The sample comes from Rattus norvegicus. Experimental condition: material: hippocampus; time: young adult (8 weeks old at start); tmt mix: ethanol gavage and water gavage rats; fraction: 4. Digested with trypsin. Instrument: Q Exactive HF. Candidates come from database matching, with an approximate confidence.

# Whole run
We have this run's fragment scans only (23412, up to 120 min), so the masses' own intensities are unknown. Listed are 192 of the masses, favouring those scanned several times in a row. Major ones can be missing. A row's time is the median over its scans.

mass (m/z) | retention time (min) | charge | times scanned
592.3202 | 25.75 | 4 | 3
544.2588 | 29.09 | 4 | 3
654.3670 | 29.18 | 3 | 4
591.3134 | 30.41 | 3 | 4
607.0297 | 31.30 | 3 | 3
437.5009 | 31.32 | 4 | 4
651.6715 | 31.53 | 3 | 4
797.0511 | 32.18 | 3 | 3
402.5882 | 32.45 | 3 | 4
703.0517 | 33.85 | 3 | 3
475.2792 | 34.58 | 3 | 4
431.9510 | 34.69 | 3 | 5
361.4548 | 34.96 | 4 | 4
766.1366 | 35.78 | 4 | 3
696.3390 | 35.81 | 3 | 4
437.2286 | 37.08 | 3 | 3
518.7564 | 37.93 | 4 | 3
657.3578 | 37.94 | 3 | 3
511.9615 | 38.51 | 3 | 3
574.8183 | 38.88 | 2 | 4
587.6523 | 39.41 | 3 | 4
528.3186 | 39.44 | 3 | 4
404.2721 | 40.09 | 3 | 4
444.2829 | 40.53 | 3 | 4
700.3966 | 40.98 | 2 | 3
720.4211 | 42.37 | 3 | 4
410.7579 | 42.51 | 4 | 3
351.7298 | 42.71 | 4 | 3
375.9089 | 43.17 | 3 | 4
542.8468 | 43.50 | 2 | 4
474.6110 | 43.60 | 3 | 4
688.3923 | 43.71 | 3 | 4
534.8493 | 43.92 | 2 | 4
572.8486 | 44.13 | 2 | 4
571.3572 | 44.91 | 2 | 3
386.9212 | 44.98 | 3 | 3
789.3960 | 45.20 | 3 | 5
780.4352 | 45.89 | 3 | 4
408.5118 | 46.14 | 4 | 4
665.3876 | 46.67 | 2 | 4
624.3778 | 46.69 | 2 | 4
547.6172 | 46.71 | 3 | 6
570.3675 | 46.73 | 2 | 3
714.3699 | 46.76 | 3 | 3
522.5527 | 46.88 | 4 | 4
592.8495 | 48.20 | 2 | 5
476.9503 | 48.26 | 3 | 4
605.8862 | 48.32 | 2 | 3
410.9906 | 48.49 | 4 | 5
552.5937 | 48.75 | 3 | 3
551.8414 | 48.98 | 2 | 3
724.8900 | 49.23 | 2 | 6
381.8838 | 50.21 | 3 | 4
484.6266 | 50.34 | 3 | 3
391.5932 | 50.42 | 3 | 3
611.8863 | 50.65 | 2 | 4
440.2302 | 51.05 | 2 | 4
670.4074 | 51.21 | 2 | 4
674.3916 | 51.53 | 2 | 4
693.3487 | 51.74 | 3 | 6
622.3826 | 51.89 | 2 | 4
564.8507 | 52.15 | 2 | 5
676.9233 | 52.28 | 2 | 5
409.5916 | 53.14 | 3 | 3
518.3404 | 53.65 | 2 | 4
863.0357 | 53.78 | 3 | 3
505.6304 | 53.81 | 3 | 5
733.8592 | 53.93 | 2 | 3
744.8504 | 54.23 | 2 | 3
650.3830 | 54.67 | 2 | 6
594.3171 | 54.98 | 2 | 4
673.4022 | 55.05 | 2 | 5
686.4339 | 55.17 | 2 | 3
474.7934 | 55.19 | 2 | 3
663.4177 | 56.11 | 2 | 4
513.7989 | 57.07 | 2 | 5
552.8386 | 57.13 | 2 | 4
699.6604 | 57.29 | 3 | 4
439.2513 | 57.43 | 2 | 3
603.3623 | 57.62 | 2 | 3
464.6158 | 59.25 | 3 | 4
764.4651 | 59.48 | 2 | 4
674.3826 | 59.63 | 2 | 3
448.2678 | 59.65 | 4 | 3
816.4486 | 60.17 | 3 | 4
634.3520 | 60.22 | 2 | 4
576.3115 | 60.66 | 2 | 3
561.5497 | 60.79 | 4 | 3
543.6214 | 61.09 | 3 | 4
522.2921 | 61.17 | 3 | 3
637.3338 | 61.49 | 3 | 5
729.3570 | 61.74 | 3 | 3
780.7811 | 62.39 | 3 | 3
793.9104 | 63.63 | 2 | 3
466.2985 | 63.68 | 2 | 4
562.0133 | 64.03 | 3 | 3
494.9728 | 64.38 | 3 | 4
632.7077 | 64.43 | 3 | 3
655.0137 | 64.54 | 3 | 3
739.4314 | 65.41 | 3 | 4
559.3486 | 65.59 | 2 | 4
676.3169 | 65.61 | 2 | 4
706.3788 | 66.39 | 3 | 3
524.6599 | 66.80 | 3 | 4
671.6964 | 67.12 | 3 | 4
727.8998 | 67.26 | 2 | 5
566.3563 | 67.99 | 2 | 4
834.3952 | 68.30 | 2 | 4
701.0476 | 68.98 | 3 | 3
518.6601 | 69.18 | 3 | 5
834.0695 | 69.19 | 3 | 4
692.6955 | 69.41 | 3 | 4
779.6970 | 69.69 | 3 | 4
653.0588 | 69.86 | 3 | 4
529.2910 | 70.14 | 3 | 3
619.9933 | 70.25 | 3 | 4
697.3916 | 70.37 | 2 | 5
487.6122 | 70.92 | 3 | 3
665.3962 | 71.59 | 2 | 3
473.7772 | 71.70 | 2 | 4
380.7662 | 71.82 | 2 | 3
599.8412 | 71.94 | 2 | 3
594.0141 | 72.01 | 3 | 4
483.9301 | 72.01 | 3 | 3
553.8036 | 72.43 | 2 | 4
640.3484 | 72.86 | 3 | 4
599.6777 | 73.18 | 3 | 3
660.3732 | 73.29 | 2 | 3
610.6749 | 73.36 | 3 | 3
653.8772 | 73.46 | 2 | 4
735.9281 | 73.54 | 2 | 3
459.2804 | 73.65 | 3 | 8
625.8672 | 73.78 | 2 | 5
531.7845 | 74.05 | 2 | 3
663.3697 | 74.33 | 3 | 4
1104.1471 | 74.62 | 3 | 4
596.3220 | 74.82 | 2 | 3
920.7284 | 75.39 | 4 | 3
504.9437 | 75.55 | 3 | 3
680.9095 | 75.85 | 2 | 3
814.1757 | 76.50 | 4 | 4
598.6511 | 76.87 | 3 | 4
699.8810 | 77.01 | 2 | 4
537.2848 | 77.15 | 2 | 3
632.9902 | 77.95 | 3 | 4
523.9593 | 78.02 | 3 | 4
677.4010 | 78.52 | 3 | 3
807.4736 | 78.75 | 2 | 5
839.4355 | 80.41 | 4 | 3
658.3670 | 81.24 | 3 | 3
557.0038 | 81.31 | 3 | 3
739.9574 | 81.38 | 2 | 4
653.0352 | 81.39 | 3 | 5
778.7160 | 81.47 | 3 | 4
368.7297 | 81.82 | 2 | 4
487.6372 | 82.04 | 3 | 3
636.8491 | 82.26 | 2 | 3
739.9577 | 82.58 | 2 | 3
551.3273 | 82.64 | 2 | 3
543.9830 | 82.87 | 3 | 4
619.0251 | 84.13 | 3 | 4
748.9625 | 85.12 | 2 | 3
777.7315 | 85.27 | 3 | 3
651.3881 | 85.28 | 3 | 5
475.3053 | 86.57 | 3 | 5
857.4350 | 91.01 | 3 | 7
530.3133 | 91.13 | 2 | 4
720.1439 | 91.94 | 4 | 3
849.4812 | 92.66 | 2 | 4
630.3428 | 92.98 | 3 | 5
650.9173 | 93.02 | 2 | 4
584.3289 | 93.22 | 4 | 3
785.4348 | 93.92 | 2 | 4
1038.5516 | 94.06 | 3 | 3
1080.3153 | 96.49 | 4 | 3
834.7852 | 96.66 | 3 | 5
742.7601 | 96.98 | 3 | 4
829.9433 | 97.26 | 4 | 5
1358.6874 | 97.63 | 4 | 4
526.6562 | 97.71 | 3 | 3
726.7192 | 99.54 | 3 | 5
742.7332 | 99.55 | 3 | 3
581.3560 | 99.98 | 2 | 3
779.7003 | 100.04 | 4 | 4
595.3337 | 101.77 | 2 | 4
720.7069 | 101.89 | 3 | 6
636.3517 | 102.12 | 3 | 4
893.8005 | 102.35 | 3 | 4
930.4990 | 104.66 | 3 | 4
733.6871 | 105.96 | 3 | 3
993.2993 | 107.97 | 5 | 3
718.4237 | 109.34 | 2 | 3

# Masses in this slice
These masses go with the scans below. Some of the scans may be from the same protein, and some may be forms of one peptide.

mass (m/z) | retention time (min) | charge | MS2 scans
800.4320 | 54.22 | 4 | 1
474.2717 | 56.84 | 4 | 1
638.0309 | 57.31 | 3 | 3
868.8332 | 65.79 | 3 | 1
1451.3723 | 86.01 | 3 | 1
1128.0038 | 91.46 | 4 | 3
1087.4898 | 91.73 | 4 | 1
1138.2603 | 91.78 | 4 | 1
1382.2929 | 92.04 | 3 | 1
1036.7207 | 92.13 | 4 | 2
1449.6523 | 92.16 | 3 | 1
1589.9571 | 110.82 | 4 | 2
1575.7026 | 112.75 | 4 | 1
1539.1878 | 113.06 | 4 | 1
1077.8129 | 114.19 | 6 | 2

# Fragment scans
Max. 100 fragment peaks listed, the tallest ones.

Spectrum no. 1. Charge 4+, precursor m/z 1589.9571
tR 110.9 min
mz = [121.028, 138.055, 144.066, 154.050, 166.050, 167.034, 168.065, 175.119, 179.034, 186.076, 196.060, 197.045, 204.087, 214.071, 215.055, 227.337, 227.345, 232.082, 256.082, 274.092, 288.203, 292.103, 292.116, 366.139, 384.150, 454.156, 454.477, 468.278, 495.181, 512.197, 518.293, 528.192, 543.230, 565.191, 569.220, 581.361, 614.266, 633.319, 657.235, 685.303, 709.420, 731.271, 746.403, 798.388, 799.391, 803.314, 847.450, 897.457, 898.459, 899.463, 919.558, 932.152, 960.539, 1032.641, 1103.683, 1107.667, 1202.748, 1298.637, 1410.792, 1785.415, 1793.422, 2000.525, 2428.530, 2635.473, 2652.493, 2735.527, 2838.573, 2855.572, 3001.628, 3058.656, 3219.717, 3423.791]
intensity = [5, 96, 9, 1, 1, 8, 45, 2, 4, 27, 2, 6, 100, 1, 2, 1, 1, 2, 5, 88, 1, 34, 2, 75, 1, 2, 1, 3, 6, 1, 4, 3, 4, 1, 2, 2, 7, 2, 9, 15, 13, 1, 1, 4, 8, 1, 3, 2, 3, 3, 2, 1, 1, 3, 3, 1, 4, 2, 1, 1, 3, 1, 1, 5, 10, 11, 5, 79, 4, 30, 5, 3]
What each peak is: 175.12 y1 | 288.20 y2 | 518.29 y4 | 633.32 y5 | 746.40 y6 | 847.45 y7 | 960.54 y8 | 468.28 b1 | 581.36 b2 | 709.42 b3 | 919.56 b5 | 1032.64 b6 | 1103.68 b7 | 1202.75 b8 | 138.06 HexNAc fragment oxonium | 144.07 HexNAc fragment oxonium | 168.07 HexNAc-2H2O oxonium | 186.08 HexNAc-H2O oxonium | 204.09 HexNAc oxonium | 274.09 NeuAc-H2O oxonium | 292.10 NeuAc oxonium | 366.14 HexHexNAc oxonium | 512.20 HexHexNAcFuc oxonium | 528.19 Hex2HexNAc oxonium | 657.24 HexHexNAcNeuAc oxonium | 2652.49 Y0 | 2855.57 Y1 | 3001.63 Y1+Fuc | 3058.66 Y2
Leading candidate: [TMTpro]-YLQPLLAVQFTN[Glycan:HexNAc7Hex6Fuc1NeuAc4]LTLDTEIR, 90%
From: Sodium/potassium-transporting ATPase subunit beta-1 (Atp1b1, P07340)

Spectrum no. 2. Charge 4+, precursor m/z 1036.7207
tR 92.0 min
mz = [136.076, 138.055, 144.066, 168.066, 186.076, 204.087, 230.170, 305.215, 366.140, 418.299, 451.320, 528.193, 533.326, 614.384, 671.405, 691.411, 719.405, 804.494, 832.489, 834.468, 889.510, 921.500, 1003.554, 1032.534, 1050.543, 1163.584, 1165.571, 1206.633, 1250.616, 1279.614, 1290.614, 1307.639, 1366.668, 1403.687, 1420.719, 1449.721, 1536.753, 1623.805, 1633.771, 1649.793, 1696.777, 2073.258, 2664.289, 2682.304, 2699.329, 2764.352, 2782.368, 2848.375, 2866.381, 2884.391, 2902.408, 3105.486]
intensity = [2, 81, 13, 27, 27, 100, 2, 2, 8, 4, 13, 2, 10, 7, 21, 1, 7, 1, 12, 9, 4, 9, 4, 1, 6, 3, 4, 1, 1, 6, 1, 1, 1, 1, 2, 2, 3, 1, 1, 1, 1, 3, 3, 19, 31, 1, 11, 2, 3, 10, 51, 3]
What each peak is: 451.32 y1 | 614.38 y2 | 671.41 y3 | 834.47 y4 | 921.50 y5 | 1050.54 y6 | 1165.57 y7 | 1279.61 y8 | 1449.72 y10 | 1536.75 y11 | 1696.78 y12 | 418.30 b1 | 533.33 b2 | 719.41 b3 | 832.49 b4 | 889.51 b5 | 1003.55 b6 | 1163.58 b7 | 1250.62 b8 | 1307.64 b9 | 1420.72 b10 | 1649.79 b12 | 1032.53 y6-H2O | 1290.61 b9-NH3 | 1403.69 b10-NH3 | 691.41 a3 | 804.49 a4 | 138.06 HexNAc fragment oxonium | 144.07 HexNAc fragment oxonium | 168.07 HexNAc-2H2O oxonium | 186.08 HexNAc-H2O oxonium | 204.09 HexNAc oxonium | 366.14 HexHexNAc oxonium | 528.19 Hex2HexNAc oxonium | 2699.33 Y0 | 2902.41 Y1 | 3105.49 Y2 | 136.08 imm Y | 305.22 cleaved tag
Leading candidate: [TMTpro]-LDWLGNC[Carbamidomethyl]SGLNDESYGYK[TMTpro], glycosylated (about 1445 Da of glycan, composition uncertain), 90%
From: Sodium/potassium-transporting ATPase subunit beta-1 (Atp1b1, P07340)

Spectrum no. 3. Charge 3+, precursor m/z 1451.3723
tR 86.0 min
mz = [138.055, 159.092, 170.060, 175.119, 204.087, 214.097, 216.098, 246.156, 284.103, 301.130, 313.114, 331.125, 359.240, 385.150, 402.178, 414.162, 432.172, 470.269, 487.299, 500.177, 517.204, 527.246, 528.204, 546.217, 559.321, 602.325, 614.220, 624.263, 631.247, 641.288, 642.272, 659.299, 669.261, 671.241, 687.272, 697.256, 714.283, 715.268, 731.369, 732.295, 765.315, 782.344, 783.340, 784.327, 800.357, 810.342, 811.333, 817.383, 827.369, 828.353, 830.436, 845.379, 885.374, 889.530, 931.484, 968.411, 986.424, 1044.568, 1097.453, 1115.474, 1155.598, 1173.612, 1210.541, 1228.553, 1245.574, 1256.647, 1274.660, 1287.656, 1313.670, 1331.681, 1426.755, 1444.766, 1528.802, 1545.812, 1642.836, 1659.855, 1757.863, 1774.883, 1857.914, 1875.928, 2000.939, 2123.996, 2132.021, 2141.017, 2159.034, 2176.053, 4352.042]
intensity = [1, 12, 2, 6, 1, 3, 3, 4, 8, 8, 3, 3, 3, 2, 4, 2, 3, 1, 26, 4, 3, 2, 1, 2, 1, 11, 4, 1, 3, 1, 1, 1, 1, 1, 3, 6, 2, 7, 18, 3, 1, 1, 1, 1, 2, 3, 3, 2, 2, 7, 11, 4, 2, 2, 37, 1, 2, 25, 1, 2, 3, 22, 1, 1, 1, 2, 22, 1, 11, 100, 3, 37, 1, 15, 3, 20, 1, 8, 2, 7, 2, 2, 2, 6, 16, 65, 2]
What each peak is: 175.12 y1 | 811.33 y6 | 2176.05 b17 | 2159.03 b17-NH3
Leading candidate: [TMTpro]-FTRSLSMPDTSEDIPPPPQSVPPSPPPPSPTTYN[Deamidated]C[Carbamidomethyl]PR, 35% / [TMTpro]-FTRSLSMPDTSEDIPPPPQSVPPSPPPPSPTTYNC[Carbamidomethyl]PR via the M+1 peak, 15% / [TMTpro]-FTRSLSMPDTSEDIPPPPQ[Deamidated]SVPPSPPPPSPTTYNC[Carbamidomethyl]PR, 10% / [TMTpro]-ALRFLAQAEGEEEEEGEEEGSLIEIEEEADLIQADR via the M+1 peak, 10% / other, 30%
From: SH3 and multiple ankyrin repeat domains protein 2 (Shank2, Q9QX74), if the peptide is right

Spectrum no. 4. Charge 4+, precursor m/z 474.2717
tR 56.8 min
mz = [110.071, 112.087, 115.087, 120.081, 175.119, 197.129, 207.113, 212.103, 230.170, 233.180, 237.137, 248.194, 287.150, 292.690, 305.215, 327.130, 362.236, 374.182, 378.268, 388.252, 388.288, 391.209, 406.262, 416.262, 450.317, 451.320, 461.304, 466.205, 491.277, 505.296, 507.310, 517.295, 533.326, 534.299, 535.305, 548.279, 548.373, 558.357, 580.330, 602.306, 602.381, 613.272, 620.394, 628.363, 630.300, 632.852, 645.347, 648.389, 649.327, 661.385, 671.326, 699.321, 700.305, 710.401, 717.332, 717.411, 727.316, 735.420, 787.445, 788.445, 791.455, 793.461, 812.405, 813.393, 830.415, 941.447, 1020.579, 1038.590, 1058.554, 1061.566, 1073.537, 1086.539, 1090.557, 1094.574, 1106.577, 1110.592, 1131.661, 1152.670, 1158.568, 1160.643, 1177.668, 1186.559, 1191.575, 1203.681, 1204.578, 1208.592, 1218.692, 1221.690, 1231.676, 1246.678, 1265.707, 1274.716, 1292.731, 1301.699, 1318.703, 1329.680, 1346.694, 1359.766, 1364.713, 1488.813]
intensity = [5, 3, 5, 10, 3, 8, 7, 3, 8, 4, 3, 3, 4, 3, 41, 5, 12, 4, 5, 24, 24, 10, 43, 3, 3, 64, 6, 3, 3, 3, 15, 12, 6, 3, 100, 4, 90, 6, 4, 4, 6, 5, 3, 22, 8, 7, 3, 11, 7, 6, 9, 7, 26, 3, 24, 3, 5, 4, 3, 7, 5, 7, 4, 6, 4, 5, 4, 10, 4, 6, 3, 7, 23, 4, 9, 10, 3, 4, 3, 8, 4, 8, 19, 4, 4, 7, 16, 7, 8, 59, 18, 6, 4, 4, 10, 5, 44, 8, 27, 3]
What each peak is: 451.32 y1 | 548.37 y2 | 580.33 y7^2 | 1246.68 y8 | 1359.77 y9 | 1488.81 y10 | 406.26 b1 | 535.31 b2 | 648.39 b3 | 735.42 b4 | 1038.59 b6 | 1346.69 b9 | 628.36 y3-NH3 | 517.30 b2-H2O | 717.41 b4-H2O | 1020.58 b6-H2O | 1231.68 b8-H2O | 1329.68 b9-NH3 | 378.27 a1 | 507.31 a2 | 620.39 a3 | 1318.70 a9 | 212.10 int PN | 391.21 int SFR | 112.09 imm R-NH3 | 120.08 imm F | 305.22 cleaved tag
Leading candidate: [TMTpro]-TEISFRPND[Dehydrated]PK[TMTpro], 80% / other, 20%
From: Sodium/potassium-transporting ATPase subunit beta-1 (Atp1b1, P07340), if the peptide is right

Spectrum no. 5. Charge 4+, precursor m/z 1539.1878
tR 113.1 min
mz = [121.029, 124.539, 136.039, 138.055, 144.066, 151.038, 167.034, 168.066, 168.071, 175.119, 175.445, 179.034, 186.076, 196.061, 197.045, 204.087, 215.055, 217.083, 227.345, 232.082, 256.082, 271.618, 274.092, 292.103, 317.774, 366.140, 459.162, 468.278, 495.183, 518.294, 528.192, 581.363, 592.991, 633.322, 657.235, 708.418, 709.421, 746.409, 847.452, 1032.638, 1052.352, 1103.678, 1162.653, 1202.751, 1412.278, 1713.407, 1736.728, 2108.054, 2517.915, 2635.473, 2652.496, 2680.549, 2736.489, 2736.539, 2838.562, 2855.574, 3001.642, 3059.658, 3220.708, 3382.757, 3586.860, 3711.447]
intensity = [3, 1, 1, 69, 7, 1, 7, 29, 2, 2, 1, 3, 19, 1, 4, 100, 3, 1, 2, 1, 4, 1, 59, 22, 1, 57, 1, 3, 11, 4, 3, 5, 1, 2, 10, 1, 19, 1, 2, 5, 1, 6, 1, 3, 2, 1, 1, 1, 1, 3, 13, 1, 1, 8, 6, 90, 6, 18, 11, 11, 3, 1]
What each peak is: 175.12 y1 | 518.29 y4 | 633.32 y5 | 746.41 y6 | 847.45 y7 | 468.28 b1 | 581.36 b2 | 709.42 b3 | 1032.64 b6 | 1103.68 b7 | 1202.75 b8 | 138.06 HexNAc fragment oxonium | 144.07 HexNAc fragment oxonium | 168.07 HexNAc-2H2O oxonium | 186.08 HexNAc-H2O oxonium | 204.09 HexNAc oxonium | 274.09 NeuAc-H2O oxonium | 292.10 NeuAc oxonium | 366.14 HexHexNAc oxonium | 528.19 Hex2HexNAc oxonium | 657.24 HexHexNAcNeuAc oxonium | 2652.50 Y0 | 2855.57 Y1 | 3001.64 Y1+Fuc | 3220.71 Y3 | 3382.76 Y4 | 217.08 int DT
Leading candidate: [TMTpro]-YLQPLLAVQFTN[Glycan:HexNAc6Hex6Fuc1NeuAc4]LTLDTEIR, 90%
From: Sodium/potassium-transporting ATPase subunit beta-1 (Atp1b1, P07340)

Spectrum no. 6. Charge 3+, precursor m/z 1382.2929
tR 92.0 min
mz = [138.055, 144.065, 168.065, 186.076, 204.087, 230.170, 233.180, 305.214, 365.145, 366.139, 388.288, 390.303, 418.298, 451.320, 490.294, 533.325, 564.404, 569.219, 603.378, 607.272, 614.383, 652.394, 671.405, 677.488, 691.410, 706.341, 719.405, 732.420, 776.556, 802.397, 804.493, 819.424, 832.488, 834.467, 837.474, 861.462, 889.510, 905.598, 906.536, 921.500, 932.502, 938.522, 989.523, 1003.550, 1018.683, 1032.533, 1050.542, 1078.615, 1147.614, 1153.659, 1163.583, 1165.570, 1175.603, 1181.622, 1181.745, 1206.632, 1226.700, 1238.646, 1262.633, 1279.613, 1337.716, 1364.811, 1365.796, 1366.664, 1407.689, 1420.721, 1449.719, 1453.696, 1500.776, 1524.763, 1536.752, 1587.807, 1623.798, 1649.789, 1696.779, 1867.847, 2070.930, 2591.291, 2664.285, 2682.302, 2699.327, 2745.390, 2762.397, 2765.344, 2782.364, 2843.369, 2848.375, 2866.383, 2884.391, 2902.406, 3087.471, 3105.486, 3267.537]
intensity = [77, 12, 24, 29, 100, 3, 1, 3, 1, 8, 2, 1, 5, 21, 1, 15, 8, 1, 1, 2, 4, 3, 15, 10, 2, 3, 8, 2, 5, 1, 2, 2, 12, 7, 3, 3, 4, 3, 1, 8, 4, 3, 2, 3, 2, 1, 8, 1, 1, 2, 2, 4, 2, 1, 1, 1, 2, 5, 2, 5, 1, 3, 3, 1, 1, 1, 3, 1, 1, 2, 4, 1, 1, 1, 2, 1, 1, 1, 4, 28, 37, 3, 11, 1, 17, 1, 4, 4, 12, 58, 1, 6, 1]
What each peak is: 451.32 y1 | 614.38 y2 | 671.41 y3 | 834.47 y4 | 921.50 y5 | 1050.54 y6 | 1165.57 y7 | 1279.61 y8 | 1449.72 y10 | 1536.75 y11 | 1696.78 y12 | 1867.85 y14 | 418.30 b1 | 533.33 b2 | 719.41 b3 | 832.49 b4 | 889.51 b5 | 1003.55 b6 | 1163.58 b7 | 1420.72 b10 | 1649.79 b12 | 1032.53 y6-H2O | 390.30 a1 | 691.41 a3 | 804.49 a4 | 138.06 HexNAc fragment oxonium | 144.07 HexNAc fragment oxonium | 168.07 HexNAc-2H2O oxonium | 186.08 HexNAc-H2O oxonium | 204.09 HexNAc oxonium | 366.14 HexHexNAc oxonium | 2699.33 Y0 | 2902.41 Y1 | 3105.49 Y2 | 3267.54 Y3 | 305.21 cleaved tag
Leading candidate: [TMTpro]-LDWLGNC[Carbamidomethyl]SGLNDESYGYK[TMTpro], glycosylated (about 1445 Da of glycan, composition uncertain), taking the precursor as the M+1 isotope peak, 90%
From: Sodium/potassium-transporting ATPase subunit beta-1 (Atp1b1, P07340)

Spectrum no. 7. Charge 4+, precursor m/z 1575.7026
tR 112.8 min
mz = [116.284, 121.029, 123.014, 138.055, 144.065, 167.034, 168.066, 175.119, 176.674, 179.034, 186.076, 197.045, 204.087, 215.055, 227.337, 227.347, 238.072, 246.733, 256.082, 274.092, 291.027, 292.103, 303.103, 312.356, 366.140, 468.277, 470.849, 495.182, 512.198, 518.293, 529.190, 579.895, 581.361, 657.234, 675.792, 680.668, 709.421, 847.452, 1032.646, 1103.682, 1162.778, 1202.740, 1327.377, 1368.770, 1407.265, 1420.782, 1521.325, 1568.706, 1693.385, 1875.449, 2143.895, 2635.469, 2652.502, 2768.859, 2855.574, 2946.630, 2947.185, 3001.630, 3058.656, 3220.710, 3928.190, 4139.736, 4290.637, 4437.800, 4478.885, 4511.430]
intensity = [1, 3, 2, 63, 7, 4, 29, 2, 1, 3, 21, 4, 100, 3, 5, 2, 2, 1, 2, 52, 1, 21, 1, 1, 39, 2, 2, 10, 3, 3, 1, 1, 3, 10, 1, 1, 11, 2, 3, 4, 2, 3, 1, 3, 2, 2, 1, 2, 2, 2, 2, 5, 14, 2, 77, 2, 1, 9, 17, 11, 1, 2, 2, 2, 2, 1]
What each peak is: 175.12 y1 | 518.29 y4 | 847.45 y7 | 468.28 b1 | 581.36 b2 | 709.42 b3 | 1032.65 b6 | 1103.68 b7 | 1202.74 b8 | 138.06 HexNAc fragment oxonium | 144.07 HexNAc fragment oxonium | 168.07 HexNAc-2H2O oxonium | 186.08 HexNAc-H2O oxonium | 204.09 HexNAc oxonium | 274.09 NeuAc-H2O oxonium | 292.10 NeuAc oxonium | 366.14 HexHexNAc oxonium | 512.20 HexHexNAcFuc oxonium | 657.23 HexHexNAcNeuAc oxonium | 2652.50 Y0 | 2855.57 Y1 | 3001.63 Y1+Fuc | 3058.66 Y2 | 3220.71 Y3
Leading candidate: [TMTpro]-YLQPLLAVQFTNLTLDTEIR with an N-glycan of about 3647 Da, composition not settled, 90%
From: Sodium/potassium-transporting ATPase subunit beta-1 (Atp1b1, P07340)

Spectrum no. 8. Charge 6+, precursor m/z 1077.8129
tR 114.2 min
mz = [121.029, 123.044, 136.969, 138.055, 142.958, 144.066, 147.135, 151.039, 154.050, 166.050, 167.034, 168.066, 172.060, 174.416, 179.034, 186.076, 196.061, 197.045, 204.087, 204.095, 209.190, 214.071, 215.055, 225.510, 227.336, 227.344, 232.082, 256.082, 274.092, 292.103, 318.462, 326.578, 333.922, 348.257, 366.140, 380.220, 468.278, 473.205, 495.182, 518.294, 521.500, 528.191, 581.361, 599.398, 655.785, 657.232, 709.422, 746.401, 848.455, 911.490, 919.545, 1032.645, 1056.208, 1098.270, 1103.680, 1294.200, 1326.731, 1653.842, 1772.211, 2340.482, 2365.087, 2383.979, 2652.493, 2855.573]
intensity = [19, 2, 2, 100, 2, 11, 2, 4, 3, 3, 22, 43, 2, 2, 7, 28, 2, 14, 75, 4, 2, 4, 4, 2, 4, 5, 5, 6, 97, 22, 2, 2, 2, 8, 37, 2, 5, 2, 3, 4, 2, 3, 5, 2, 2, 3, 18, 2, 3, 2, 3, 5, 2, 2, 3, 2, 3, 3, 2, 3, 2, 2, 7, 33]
What each peak is: 518.29 y4 | 746.40 y6 | 468.28 b1 | 581.36 b2 | 709.42 b3 | 1032.65 b6 | 1103.68 b7 | 138.06 HexNAc fragment oxonium | 144.07 HexNAc fragment oxonium | 168.07 HexNAc-2H2O oxonium | 186.08 HexNAc-H2O oxonium | 204.09 HexNAc oxonium | 274.09 NeuAc-H2O oxonium | 292.10 NeuAc oxonium | 366.14 HexHexNAc oxonium | 528.19 Hex2HexNAc oxonium | 657.23 HexHexNAcNeuAc oxonium | 2652.49 Y0 | 2855.57 Y1
Leading candidate: [TMTpro]-YLQPLLAVQFTNLTLDTEIR with an N-glycan of about 3809 Da, composition not settled, 90%
From: Sodium/potassium-transporting ATPase subunit beta-1 (Atp1b1, P07340)

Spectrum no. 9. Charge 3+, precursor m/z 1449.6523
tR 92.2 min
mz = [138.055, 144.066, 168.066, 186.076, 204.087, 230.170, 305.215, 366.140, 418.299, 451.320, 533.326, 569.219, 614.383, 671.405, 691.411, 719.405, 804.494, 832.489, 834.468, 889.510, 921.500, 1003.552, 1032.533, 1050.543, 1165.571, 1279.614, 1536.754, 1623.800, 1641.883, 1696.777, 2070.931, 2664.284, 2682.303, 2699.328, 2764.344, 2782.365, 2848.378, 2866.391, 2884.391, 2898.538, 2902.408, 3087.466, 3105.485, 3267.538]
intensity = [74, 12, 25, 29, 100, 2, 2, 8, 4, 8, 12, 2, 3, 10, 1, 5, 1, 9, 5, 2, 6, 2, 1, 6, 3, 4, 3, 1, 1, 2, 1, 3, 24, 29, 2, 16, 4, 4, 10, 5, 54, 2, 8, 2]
What each peak is: 451.32 y1 | 614.38 y2 | 671.41 y3 | 834.47 y4 | 921.50 y5 | 1050.54 y6 | 1165.57 y7 | 1279.61 y8 | 1536.75 y11 | 1696.78 y12 | 418.30 b1 | 533.33 b2 | 719.41 b3 | 832.49 b4 | 889.51 b5 | 1003.55 b6 | 1032.53 y6-H2O | 691.41 a3 | 804.49 a4 | 138.06 HexNAc fragment oxonium | 144.07 HexNAc fragment oxonium | 168.07 HexNAc-2H2O oxonium | 186.08 HexNAc-H2O oxonium | 204.09 HexNAc oxonium | 366.14 HexHexNAc oxonium | 2699.33 Y0 | 2902.41 Y1 | 3105.49 Y2 | 3267.54 Y3 | 305.22 cleaved tag
Leading candidate: [TMTpro]-LDWLGNC[Carbamidomethyl]SGLNDESYGYK[TMTpro], glycosylated (about 1648 Da of glycan, composition uncertain), 90%
From: Sodium/potassium-transporting ATPase subunit beta-1 (Atp1b1, P07340)

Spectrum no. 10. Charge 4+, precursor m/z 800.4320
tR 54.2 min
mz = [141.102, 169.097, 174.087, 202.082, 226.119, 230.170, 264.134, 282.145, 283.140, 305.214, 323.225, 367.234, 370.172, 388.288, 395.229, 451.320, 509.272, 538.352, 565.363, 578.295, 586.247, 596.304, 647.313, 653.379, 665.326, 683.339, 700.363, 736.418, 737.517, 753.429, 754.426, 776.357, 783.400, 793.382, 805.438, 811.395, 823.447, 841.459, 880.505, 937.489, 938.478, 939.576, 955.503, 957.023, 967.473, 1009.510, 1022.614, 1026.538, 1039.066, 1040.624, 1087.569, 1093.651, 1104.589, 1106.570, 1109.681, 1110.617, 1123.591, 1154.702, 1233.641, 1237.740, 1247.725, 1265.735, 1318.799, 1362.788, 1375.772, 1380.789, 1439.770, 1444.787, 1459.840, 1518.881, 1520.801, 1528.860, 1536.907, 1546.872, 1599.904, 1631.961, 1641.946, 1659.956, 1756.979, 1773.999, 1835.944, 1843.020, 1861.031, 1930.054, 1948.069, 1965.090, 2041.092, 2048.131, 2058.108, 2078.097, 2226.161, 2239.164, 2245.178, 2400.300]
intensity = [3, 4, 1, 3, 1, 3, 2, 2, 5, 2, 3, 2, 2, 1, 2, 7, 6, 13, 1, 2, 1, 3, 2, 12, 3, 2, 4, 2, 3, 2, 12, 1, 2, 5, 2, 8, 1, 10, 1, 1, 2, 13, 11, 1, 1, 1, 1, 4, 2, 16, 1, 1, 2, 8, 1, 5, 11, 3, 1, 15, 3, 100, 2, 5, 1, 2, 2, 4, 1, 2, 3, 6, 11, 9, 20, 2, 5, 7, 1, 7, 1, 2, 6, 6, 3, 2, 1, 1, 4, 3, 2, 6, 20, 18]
What each peak is: 451.32 y1 | 538.35 y2 | 653.38 y3 | 754.43 y4 | 841.46 y5 | 955.50 y6 | 1026.54 y7 | 1123.59 y8 | 737.52 b1 | 939.58 b3 | 1040.62 b4 | 1265.74 b6 | 1362.79 b7 | 1459.84 b8 | 1546.87 b9 | 1659.96 b10 | 1774.00 b11 | 1861.03 b12 | 1948.07 b13 | 736.42 y4-H2O | 823.45 y5-H2O | 937.49 y6-H2O | 938.48 y6-NH3 | 1009.51 y7-NH3 | 1106.57 y8-NH3 | 1233.64 y9-H2O | 1022.61 b4-H2O | 1247.73 b6-H2O | 1528.86 b9-H2O | 1641.95 b10-H2O | 1756.98 b11-NH3 | 1843.02 b12-H2O | 1930.05 b13-H2O | 2058.11 b14-H2O | 1237.74 a6 | 1518.88 a9 | 1631.96 a10 | 141.10 int PA-CO | 169.10 int PA | 174.09 int NS-CO | 202.08 int NS | 226.12 int PQ | 264.13 int PPS-H2O | 282.15 int PPS | 283.14 int PAN | 370.17 int PANS | 395.23 int PPSL | 509.27 int PPSLN | 586.25 int PANSTD | 596.30 int PPSLNS | 305.21 cleaved tag
Leading candidate: [TMTpro]-K[TMTpro]SDTPQPPSLNSSQPANSTDSK[TMTpro], 99%
From: SH3 and multiple ankyrin repeat domains protein 2 (Shank2, Q9QX74)

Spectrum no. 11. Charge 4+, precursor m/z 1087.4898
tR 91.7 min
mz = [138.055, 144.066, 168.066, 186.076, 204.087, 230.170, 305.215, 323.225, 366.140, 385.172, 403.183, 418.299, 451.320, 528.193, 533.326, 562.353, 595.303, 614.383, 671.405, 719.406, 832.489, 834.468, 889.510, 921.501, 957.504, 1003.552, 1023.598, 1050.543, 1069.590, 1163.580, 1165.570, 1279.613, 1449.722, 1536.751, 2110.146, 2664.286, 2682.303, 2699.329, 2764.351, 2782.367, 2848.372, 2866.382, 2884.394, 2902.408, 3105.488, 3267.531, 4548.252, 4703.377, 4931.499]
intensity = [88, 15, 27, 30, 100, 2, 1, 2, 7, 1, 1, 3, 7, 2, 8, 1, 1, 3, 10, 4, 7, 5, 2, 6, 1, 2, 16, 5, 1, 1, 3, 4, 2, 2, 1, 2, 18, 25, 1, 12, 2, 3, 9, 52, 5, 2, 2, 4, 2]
What each peak is: 451.32 y1 | 614.38 y2 | 671.41 y3 | 834.47 y4 | 921.50 y5 | 1050.54 y6 | 1165.57 y7 | 1279.61 y8 | 1449.72 y10 | 1536.75 y11 | 418.30 b1 | 533.33 b2 | 719.41 b3 | 832.49 b4 | 889.51 b5 | 1003.55 b6 | 1163.58 b7 | 138.06 HexNAc fragment oxonium | 144.07 HexNAc fragment oxonium | 168.07 HexNAc-2H2O oxonium | 186.08 HexNAc-H2O oxonium | 204.09 HexNAc oxonium | 366.14 HexHexNAc oxonium | 528.19 Hex2HexNAc oxonium | 2699.33 Y0 | 2902.41 Y1 | 3105.49 Y2 | 3267.53 Y3 | 305.22 cleaved tag
Leading candidate: [TMTpro]-LDWLGNC[Carbamidomethyl]SGLNDESYGYK[TMTpro], glycosylated (about 1648 Da of glycan, composition uncertain), 90%
From: Sodium/potassium-transporting ATPase subunit beta-1 (Atp1b1, P07340)

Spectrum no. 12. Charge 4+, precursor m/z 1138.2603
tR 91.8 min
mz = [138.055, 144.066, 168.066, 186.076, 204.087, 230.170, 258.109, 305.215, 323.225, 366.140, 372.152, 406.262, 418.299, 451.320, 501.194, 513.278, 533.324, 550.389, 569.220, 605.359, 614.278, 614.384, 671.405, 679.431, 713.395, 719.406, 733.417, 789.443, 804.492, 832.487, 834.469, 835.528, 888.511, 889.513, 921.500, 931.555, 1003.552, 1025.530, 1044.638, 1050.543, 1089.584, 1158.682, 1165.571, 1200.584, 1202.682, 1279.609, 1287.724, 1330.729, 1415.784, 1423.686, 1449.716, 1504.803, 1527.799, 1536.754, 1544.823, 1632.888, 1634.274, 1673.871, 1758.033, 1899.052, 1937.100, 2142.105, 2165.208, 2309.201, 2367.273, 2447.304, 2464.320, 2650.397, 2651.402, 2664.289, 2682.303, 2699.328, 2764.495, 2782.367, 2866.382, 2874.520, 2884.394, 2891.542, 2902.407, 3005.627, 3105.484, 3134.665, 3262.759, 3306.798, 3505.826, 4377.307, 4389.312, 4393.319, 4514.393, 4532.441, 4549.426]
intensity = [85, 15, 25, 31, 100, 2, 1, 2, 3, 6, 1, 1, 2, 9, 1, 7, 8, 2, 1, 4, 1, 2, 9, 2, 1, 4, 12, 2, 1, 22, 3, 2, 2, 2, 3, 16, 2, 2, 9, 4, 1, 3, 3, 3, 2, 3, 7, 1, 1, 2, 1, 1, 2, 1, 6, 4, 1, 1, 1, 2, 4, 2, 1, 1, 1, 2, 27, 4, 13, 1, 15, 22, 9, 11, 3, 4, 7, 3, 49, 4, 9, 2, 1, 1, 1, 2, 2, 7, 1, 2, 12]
What each peak is: 451.32 y1 | 614.38 y2 | 671.41 y3 | 834.47 y4 | 921.50 y5 | 1050.54 y6 | 1165.57 y7 | 1279.61 y8 | 1449.72 y10 | 1536.75 y11 | 418.30 b1 | 533.32 b2 | 719.41 b3 | 832.49 b4 | 889.51 b5 | 1003.55 b6 | 804.49 a4 | 138.06 HexNAc fragment oxonium | 144.07 HexNAc fragment oxonium | 168.07 HexNAc-2H2O oxonium | 186.08 HexNAc-H2O oxonium | 204.09 HexNAc oxonium | 366.14 HexHexNAc oxonium | 1634.27 Y3^2 | 2699.33 Y0 | 2902.41 Y1 | 3105.48 Y2 | 305.22 cleaved tag
Leading candidate: [TMTpro]-LDWLGNC[Carbamidomethyl]SGLNDESYGYK[TMTpro] carrying about 1851 Da of N-glycan of unsettled composition, 90%
From: Sodium/potassium-transporting ATPase subunit beta-1 (Atp1b1, P07340)

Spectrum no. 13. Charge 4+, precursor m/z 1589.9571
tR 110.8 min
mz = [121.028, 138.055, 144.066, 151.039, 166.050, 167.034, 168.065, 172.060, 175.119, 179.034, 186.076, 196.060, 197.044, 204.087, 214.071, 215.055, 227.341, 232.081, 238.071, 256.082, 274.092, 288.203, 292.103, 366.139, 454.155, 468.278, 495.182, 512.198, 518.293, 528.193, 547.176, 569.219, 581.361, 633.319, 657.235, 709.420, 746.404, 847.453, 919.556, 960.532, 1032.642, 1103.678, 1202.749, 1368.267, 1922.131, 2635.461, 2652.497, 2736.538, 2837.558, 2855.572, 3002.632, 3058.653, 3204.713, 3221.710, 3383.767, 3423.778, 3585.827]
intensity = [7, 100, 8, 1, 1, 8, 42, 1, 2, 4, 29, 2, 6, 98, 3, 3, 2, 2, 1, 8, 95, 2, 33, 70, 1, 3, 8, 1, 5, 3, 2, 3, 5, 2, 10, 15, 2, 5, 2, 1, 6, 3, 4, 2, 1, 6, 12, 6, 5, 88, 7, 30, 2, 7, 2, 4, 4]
What each peak is: 175.12 y1 | 288.20 y2 | 518.29 y4 | 633.32 y5 | 746.40 y6 | 847.45 y7 | 960.53 y8 | 468.28 b1 | 581.36 b2 | 709.42 b3 | 919.56 b5 | 1032.64 b6 | 1103.68 b7 | 1202.75 b8 | 138.06 HexNAc fragment oxonium | 144.07 HexNAc fragment oxonium | 168.07 HexNAc-2H2O oxonium | 186.08 HexNAc-H2O oxonium | 204.09 HexNAc oxonium | 274.09 NeuAc-H2O oxonium | 292.10 NeuAc oxonium | 366.14 HexHexNAc oxonium | 512.20 HexHexNAcFuc oxonium | 528.19 Hex2HexNAc oxonium | 657.24 HexHexNAcNeuAc oxonium | 2652.50 Y0 | 2855.57 Y1 | 3058.65 Y2 | 3204.71 Y2+Fuc
Leading candidate: [TMTpro]-YLQPLLAVQFTN[Glycan:HexNAc7Hex6Fuc1NeuAc4]LTLDTEIR, 90%
From: Sodium/potassium-transporting ATPase subunit beta-1 (Atp1b1, P07340)

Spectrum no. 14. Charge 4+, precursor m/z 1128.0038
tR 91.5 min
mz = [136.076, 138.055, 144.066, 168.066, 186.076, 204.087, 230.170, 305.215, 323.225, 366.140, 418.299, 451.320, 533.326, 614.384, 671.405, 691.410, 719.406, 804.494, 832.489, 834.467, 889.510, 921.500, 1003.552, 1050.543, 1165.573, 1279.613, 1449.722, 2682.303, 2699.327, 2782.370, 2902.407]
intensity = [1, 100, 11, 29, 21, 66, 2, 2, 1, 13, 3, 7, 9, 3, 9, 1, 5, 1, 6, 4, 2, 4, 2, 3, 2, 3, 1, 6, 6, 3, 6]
What each peak is: 451.32 y1 | 614.38 y2 | 671.41 y3 | 834.47 y4 | 921.50 y5 | 1050.54 y6 | 1165.57 y7 | 1279.61 y8 | 1449.72 y10 | 418.30 b1 | 533.33 b2 | 719.41 b3 | 832.49 b4 | 889.51 b5 | 1003.55 b6 | 691.41 a3 | 804.49 a4 | 138.06 HexNAc fragment oxonium | 144.07 HexNAc fragment oxonium | 168.07 HexNAc-2H2O oxonium | 186.08 HexNAc-H2O oxonium | 204.09 HexNAc oxonium | 366.14 HexHexNAc oxonium | 2699.33 Y0 | 2902.41 Y1 | 136.08 imm Y | 305.22 cleaved tag
Leading candidate: [TMTpro]-LDWLGNC[Carbamidomethyl]SGLNDESYGYK[TMTpro] plus an N-glycan near 1810 Da; its composition is open, 90%
From: Sodium/potassium-transporting ATPase subunit beta-1 (Atp1b1, P07340)

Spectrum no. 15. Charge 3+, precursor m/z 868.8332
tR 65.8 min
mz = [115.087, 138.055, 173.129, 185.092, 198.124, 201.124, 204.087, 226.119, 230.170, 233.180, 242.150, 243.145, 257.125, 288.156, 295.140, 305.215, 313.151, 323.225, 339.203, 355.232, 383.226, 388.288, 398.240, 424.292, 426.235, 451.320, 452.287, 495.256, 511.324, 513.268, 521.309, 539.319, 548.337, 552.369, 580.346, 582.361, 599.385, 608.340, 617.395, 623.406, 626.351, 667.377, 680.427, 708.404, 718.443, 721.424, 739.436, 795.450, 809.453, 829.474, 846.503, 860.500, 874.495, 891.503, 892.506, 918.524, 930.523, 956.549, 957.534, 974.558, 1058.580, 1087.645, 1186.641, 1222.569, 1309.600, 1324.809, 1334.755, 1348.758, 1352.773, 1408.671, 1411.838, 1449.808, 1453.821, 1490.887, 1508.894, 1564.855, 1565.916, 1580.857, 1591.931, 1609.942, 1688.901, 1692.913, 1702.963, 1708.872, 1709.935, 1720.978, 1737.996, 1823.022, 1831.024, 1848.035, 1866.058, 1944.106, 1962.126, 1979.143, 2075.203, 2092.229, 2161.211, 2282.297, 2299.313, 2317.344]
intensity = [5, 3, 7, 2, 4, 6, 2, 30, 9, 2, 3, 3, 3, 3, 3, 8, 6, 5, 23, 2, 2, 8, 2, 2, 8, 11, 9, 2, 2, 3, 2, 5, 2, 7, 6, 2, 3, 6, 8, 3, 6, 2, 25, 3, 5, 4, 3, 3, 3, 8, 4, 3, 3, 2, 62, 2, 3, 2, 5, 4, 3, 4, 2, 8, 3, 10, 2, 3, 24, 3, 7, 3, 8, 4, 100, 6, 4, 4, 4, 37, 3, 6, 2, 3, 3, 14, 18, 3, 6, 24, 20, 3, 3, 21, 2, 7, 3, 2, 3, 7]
What each peak is: 451.32 y1 | 552.37 y2 | 623.41 y3 | 680.43 y4 | 795.45 y5 | 892.51 y6 | 1324.81 y7 | 1411.84 y8 | 1508.89 y9 | 1609.94 y10 | 1738.00 y11 | 1866.06 y12 | 1979.14 y13 | 2092.23 y14 | 2317.34 y16 | 201.12 b2 | 288.16 b3 | 513.27 b5 | 626.35 b6 | 739.44 b7 | 874.50 y6-H2O | 1490.89 y9-H2O | 1591.93 y10-H2O | 1720.98 y11-NH3 | 860.50 y11-H2O^2 | 1848.04 y12-H2O | 1962.13 y13-NH3 | 2075.20 y14-NH3 | 2299.31 y16-H2O | 495.26 b5-H2O | 608.34 b6-H2O | 721.42 b7-H2O | 173.13 a2 | 185.09 int SP | 198.12 int PQ-CO | 226.12 int PQ | 242.15 int QL | 257.13 int QQ | 295.14 int SPQ-H2O | 313.15 int SPQ | 339.20 int PQL | 355.23 int QLL | 426.24 int LSPQ | 452.29 int PQLL | 580.35 int PQLLQ | 599.39 int PSK[TMTpro]-H2O | 617.40 int PSK[TMTpro] | 708.40 int PQLLQQ | 718.44 int TPSK[TMTpro] | 829.47 int PSK[TMTpro]PD | 305.22 cleaved tag
Leading candidate: SLSPQLLQQTPSK[TMTpro]PDGATK[TMTpro], 99%
From: SH3 and multiple ankyrin repeat domains protein 2 (Shank2, Q9QX74)

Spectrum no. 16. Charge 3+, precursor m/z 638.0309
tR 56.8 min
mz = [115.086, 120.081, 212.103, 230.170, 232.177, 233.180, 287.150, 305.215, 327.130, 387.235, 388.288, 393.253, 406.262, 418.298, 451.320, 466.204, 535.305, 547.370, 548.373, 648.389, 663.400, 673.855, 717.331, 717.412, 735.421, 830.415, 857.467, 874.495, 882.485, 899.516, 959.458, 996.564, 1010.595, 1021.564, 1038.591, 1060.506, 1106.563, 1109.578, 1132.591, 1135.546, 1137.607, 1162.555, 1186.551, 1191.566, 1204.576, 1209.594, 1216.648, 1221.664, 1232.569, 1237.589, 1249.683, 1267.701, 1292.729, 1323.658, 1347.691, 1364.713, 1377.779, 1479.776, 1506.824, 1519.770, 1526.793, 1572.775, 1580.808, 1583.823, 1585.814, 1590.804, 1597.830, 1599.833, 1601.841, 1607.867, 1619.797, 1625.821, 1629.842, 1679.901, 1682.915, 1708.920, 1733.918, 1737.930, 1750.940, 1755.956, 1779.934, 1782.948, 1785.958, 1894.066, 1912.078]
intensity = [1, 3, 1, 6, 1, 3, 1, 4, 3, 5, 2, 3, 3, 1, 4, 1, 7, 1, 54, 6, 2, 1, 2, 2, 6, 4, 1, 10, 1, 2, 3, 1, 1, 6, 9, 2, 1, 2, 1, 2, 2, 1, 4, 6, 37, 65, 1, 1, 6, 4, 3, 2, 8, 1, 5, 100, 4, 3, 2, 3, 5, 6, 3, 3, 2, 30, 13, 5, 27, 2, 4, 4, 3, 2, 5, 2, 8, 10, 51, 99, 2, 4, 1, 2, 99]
What each peak is: 451.32 y1 | 548.37 y2 | 663.40 y3 | 874.50 y5 | 1377.78 y9 | 1506.82 y10 | 406.26 b1 | 535.31 b2 | 648.39 b3 | 735.42 b4 | 882.49 b5 | 1038.59 b6 | 1249.68 b8 | 1364.71 b9 | 857.47 y5-NH3 | 717.41 b4-H2O | 1021.56 b6-NH3 | 1347.69 b9-NH3 | 673.86 b9-H2O^2 | 1010.60 a6 | 1912.08 prec | 327.13 int PND | 120.08 imm F | 305.22 cleaved tag
Leading candidate: [TMTpro]-TEISFRPNDPK[TMTpro], 99%
From: Sodium/potassium-transporting ATPase subunit beta-1 (Atp1b1, P07340)

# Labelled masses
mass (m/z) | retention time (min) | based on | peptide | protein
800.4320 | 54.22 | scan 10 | [TMTpro]-K[TMTpro]SDTPQPPSLNSSQPANSTDSK[TMTpro] | Shank2
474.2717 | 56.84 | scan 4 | [TMTpro]-TEISFRPND[Dehydrated]PK[TMTpro] (uncertain) | Atp1b1, if the peptide is right
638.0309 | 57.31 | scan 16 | [TMTpro]-TEISFRPNDPK[TMTpro] | Atp1b1
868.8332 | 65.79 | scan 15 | SLSPQLLQQTPSK[TMTpro]PDGATK[TMTpro] | Shank2
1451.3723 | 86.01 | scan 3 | [TMTpro]-FTRSLSMPDTSEDIPPPPQSVPPSPPPPSPTTYN[Deamidated]C[Carbamidomethyl]PR (only a guess) | Shank2, if the peptide is right
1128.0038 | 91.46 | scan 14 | [TMTpro]-LDWLGNC[Carbamidomethyl]SGLNDESYGYK[TMTpro] carrying about 1810 Da of N-glycan of unsettled composition | Atp1b1
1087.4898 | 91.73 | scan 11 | [TMTpro]-LDWLGNC[Carbamidomethyl]SGLNDESYGYK[TMTpro] carrying about 1648 Da of N-glycan of unsettled composition | Atp1b1
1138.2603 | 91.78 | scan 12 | [TMTpro]-LDWLGNC[Carbamidomethyl]SGLNDESYGYK[TMTpro] carrying about 1851 Da of N-glycan of unsettled composition | Atp1b1
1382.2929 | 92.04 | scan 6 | [TMTpro]-LDWLGNC[Carbamidomethyl]SGLNDESYGYK[TMTpro] carrying about 1445 Da of N-glycan of unsettled composition, taking the precursor as the M+1 isotope peak | Atp1b1
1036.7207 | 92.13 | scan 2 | [TMTpro]-LDWLGNC[Carbamidomethyl]SGLNDESYGYK[TMTpro] with an N-glycan of about 1445 Da, composition not settled | Atp1b1
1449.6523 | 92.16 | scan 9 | [TMTpro]-LDWLGNC[Carbamidomethyl]SGLNDESYGYK[TMTpro] carrying about 1648 Da of N-glycan of unsettled composition | Atp1b1
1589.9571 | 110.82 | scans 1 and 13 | [TMTpro]-YLQPLLAVQFTN[Glycan:HexNAc7Hex6Fuc1NeuAc4]LTLDTEIR | Atp1b1
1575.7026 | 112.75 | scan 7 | [TMTpro]-YLQPLLAVQFTNLTLDTEIR with an N-glycan of about 3647 Da, composition not settled | Atp1b1
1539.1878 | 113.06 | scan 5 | [TMTpro]-YLQPLLAVQFTN[Glycan:HexNAc6Hex6Fuc1NeuAc4]LTLDTEIR | Atp1b1
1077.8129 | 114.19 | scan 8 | [TMTpro]-YLQPLLAVQFTNLTLDTEIR plus an N-glycan near 3809 Da; its composition is open | Atp1b1

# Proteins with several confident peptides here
- Scans 1, 2, 5, 6, 7, 8, 9, 11, 12, 13, 14 and 16: 3 peptides of Sodium/potassium-transporting ATPase subunit beta-1 (Atp1b1, P07340). These scans cover residues 86-96, 153-170 and 255-274 of its 304 residues. Scan 4 may belong here too.
- Scans 10 and 15: 2 peptides of SH3 and multiple ankyrin repeat domains protein 2 (Shank2, Q9QX74). These scans cover residues 65-83 and 1067-1088 of its 1474 residues. Scan 3 may belong here too.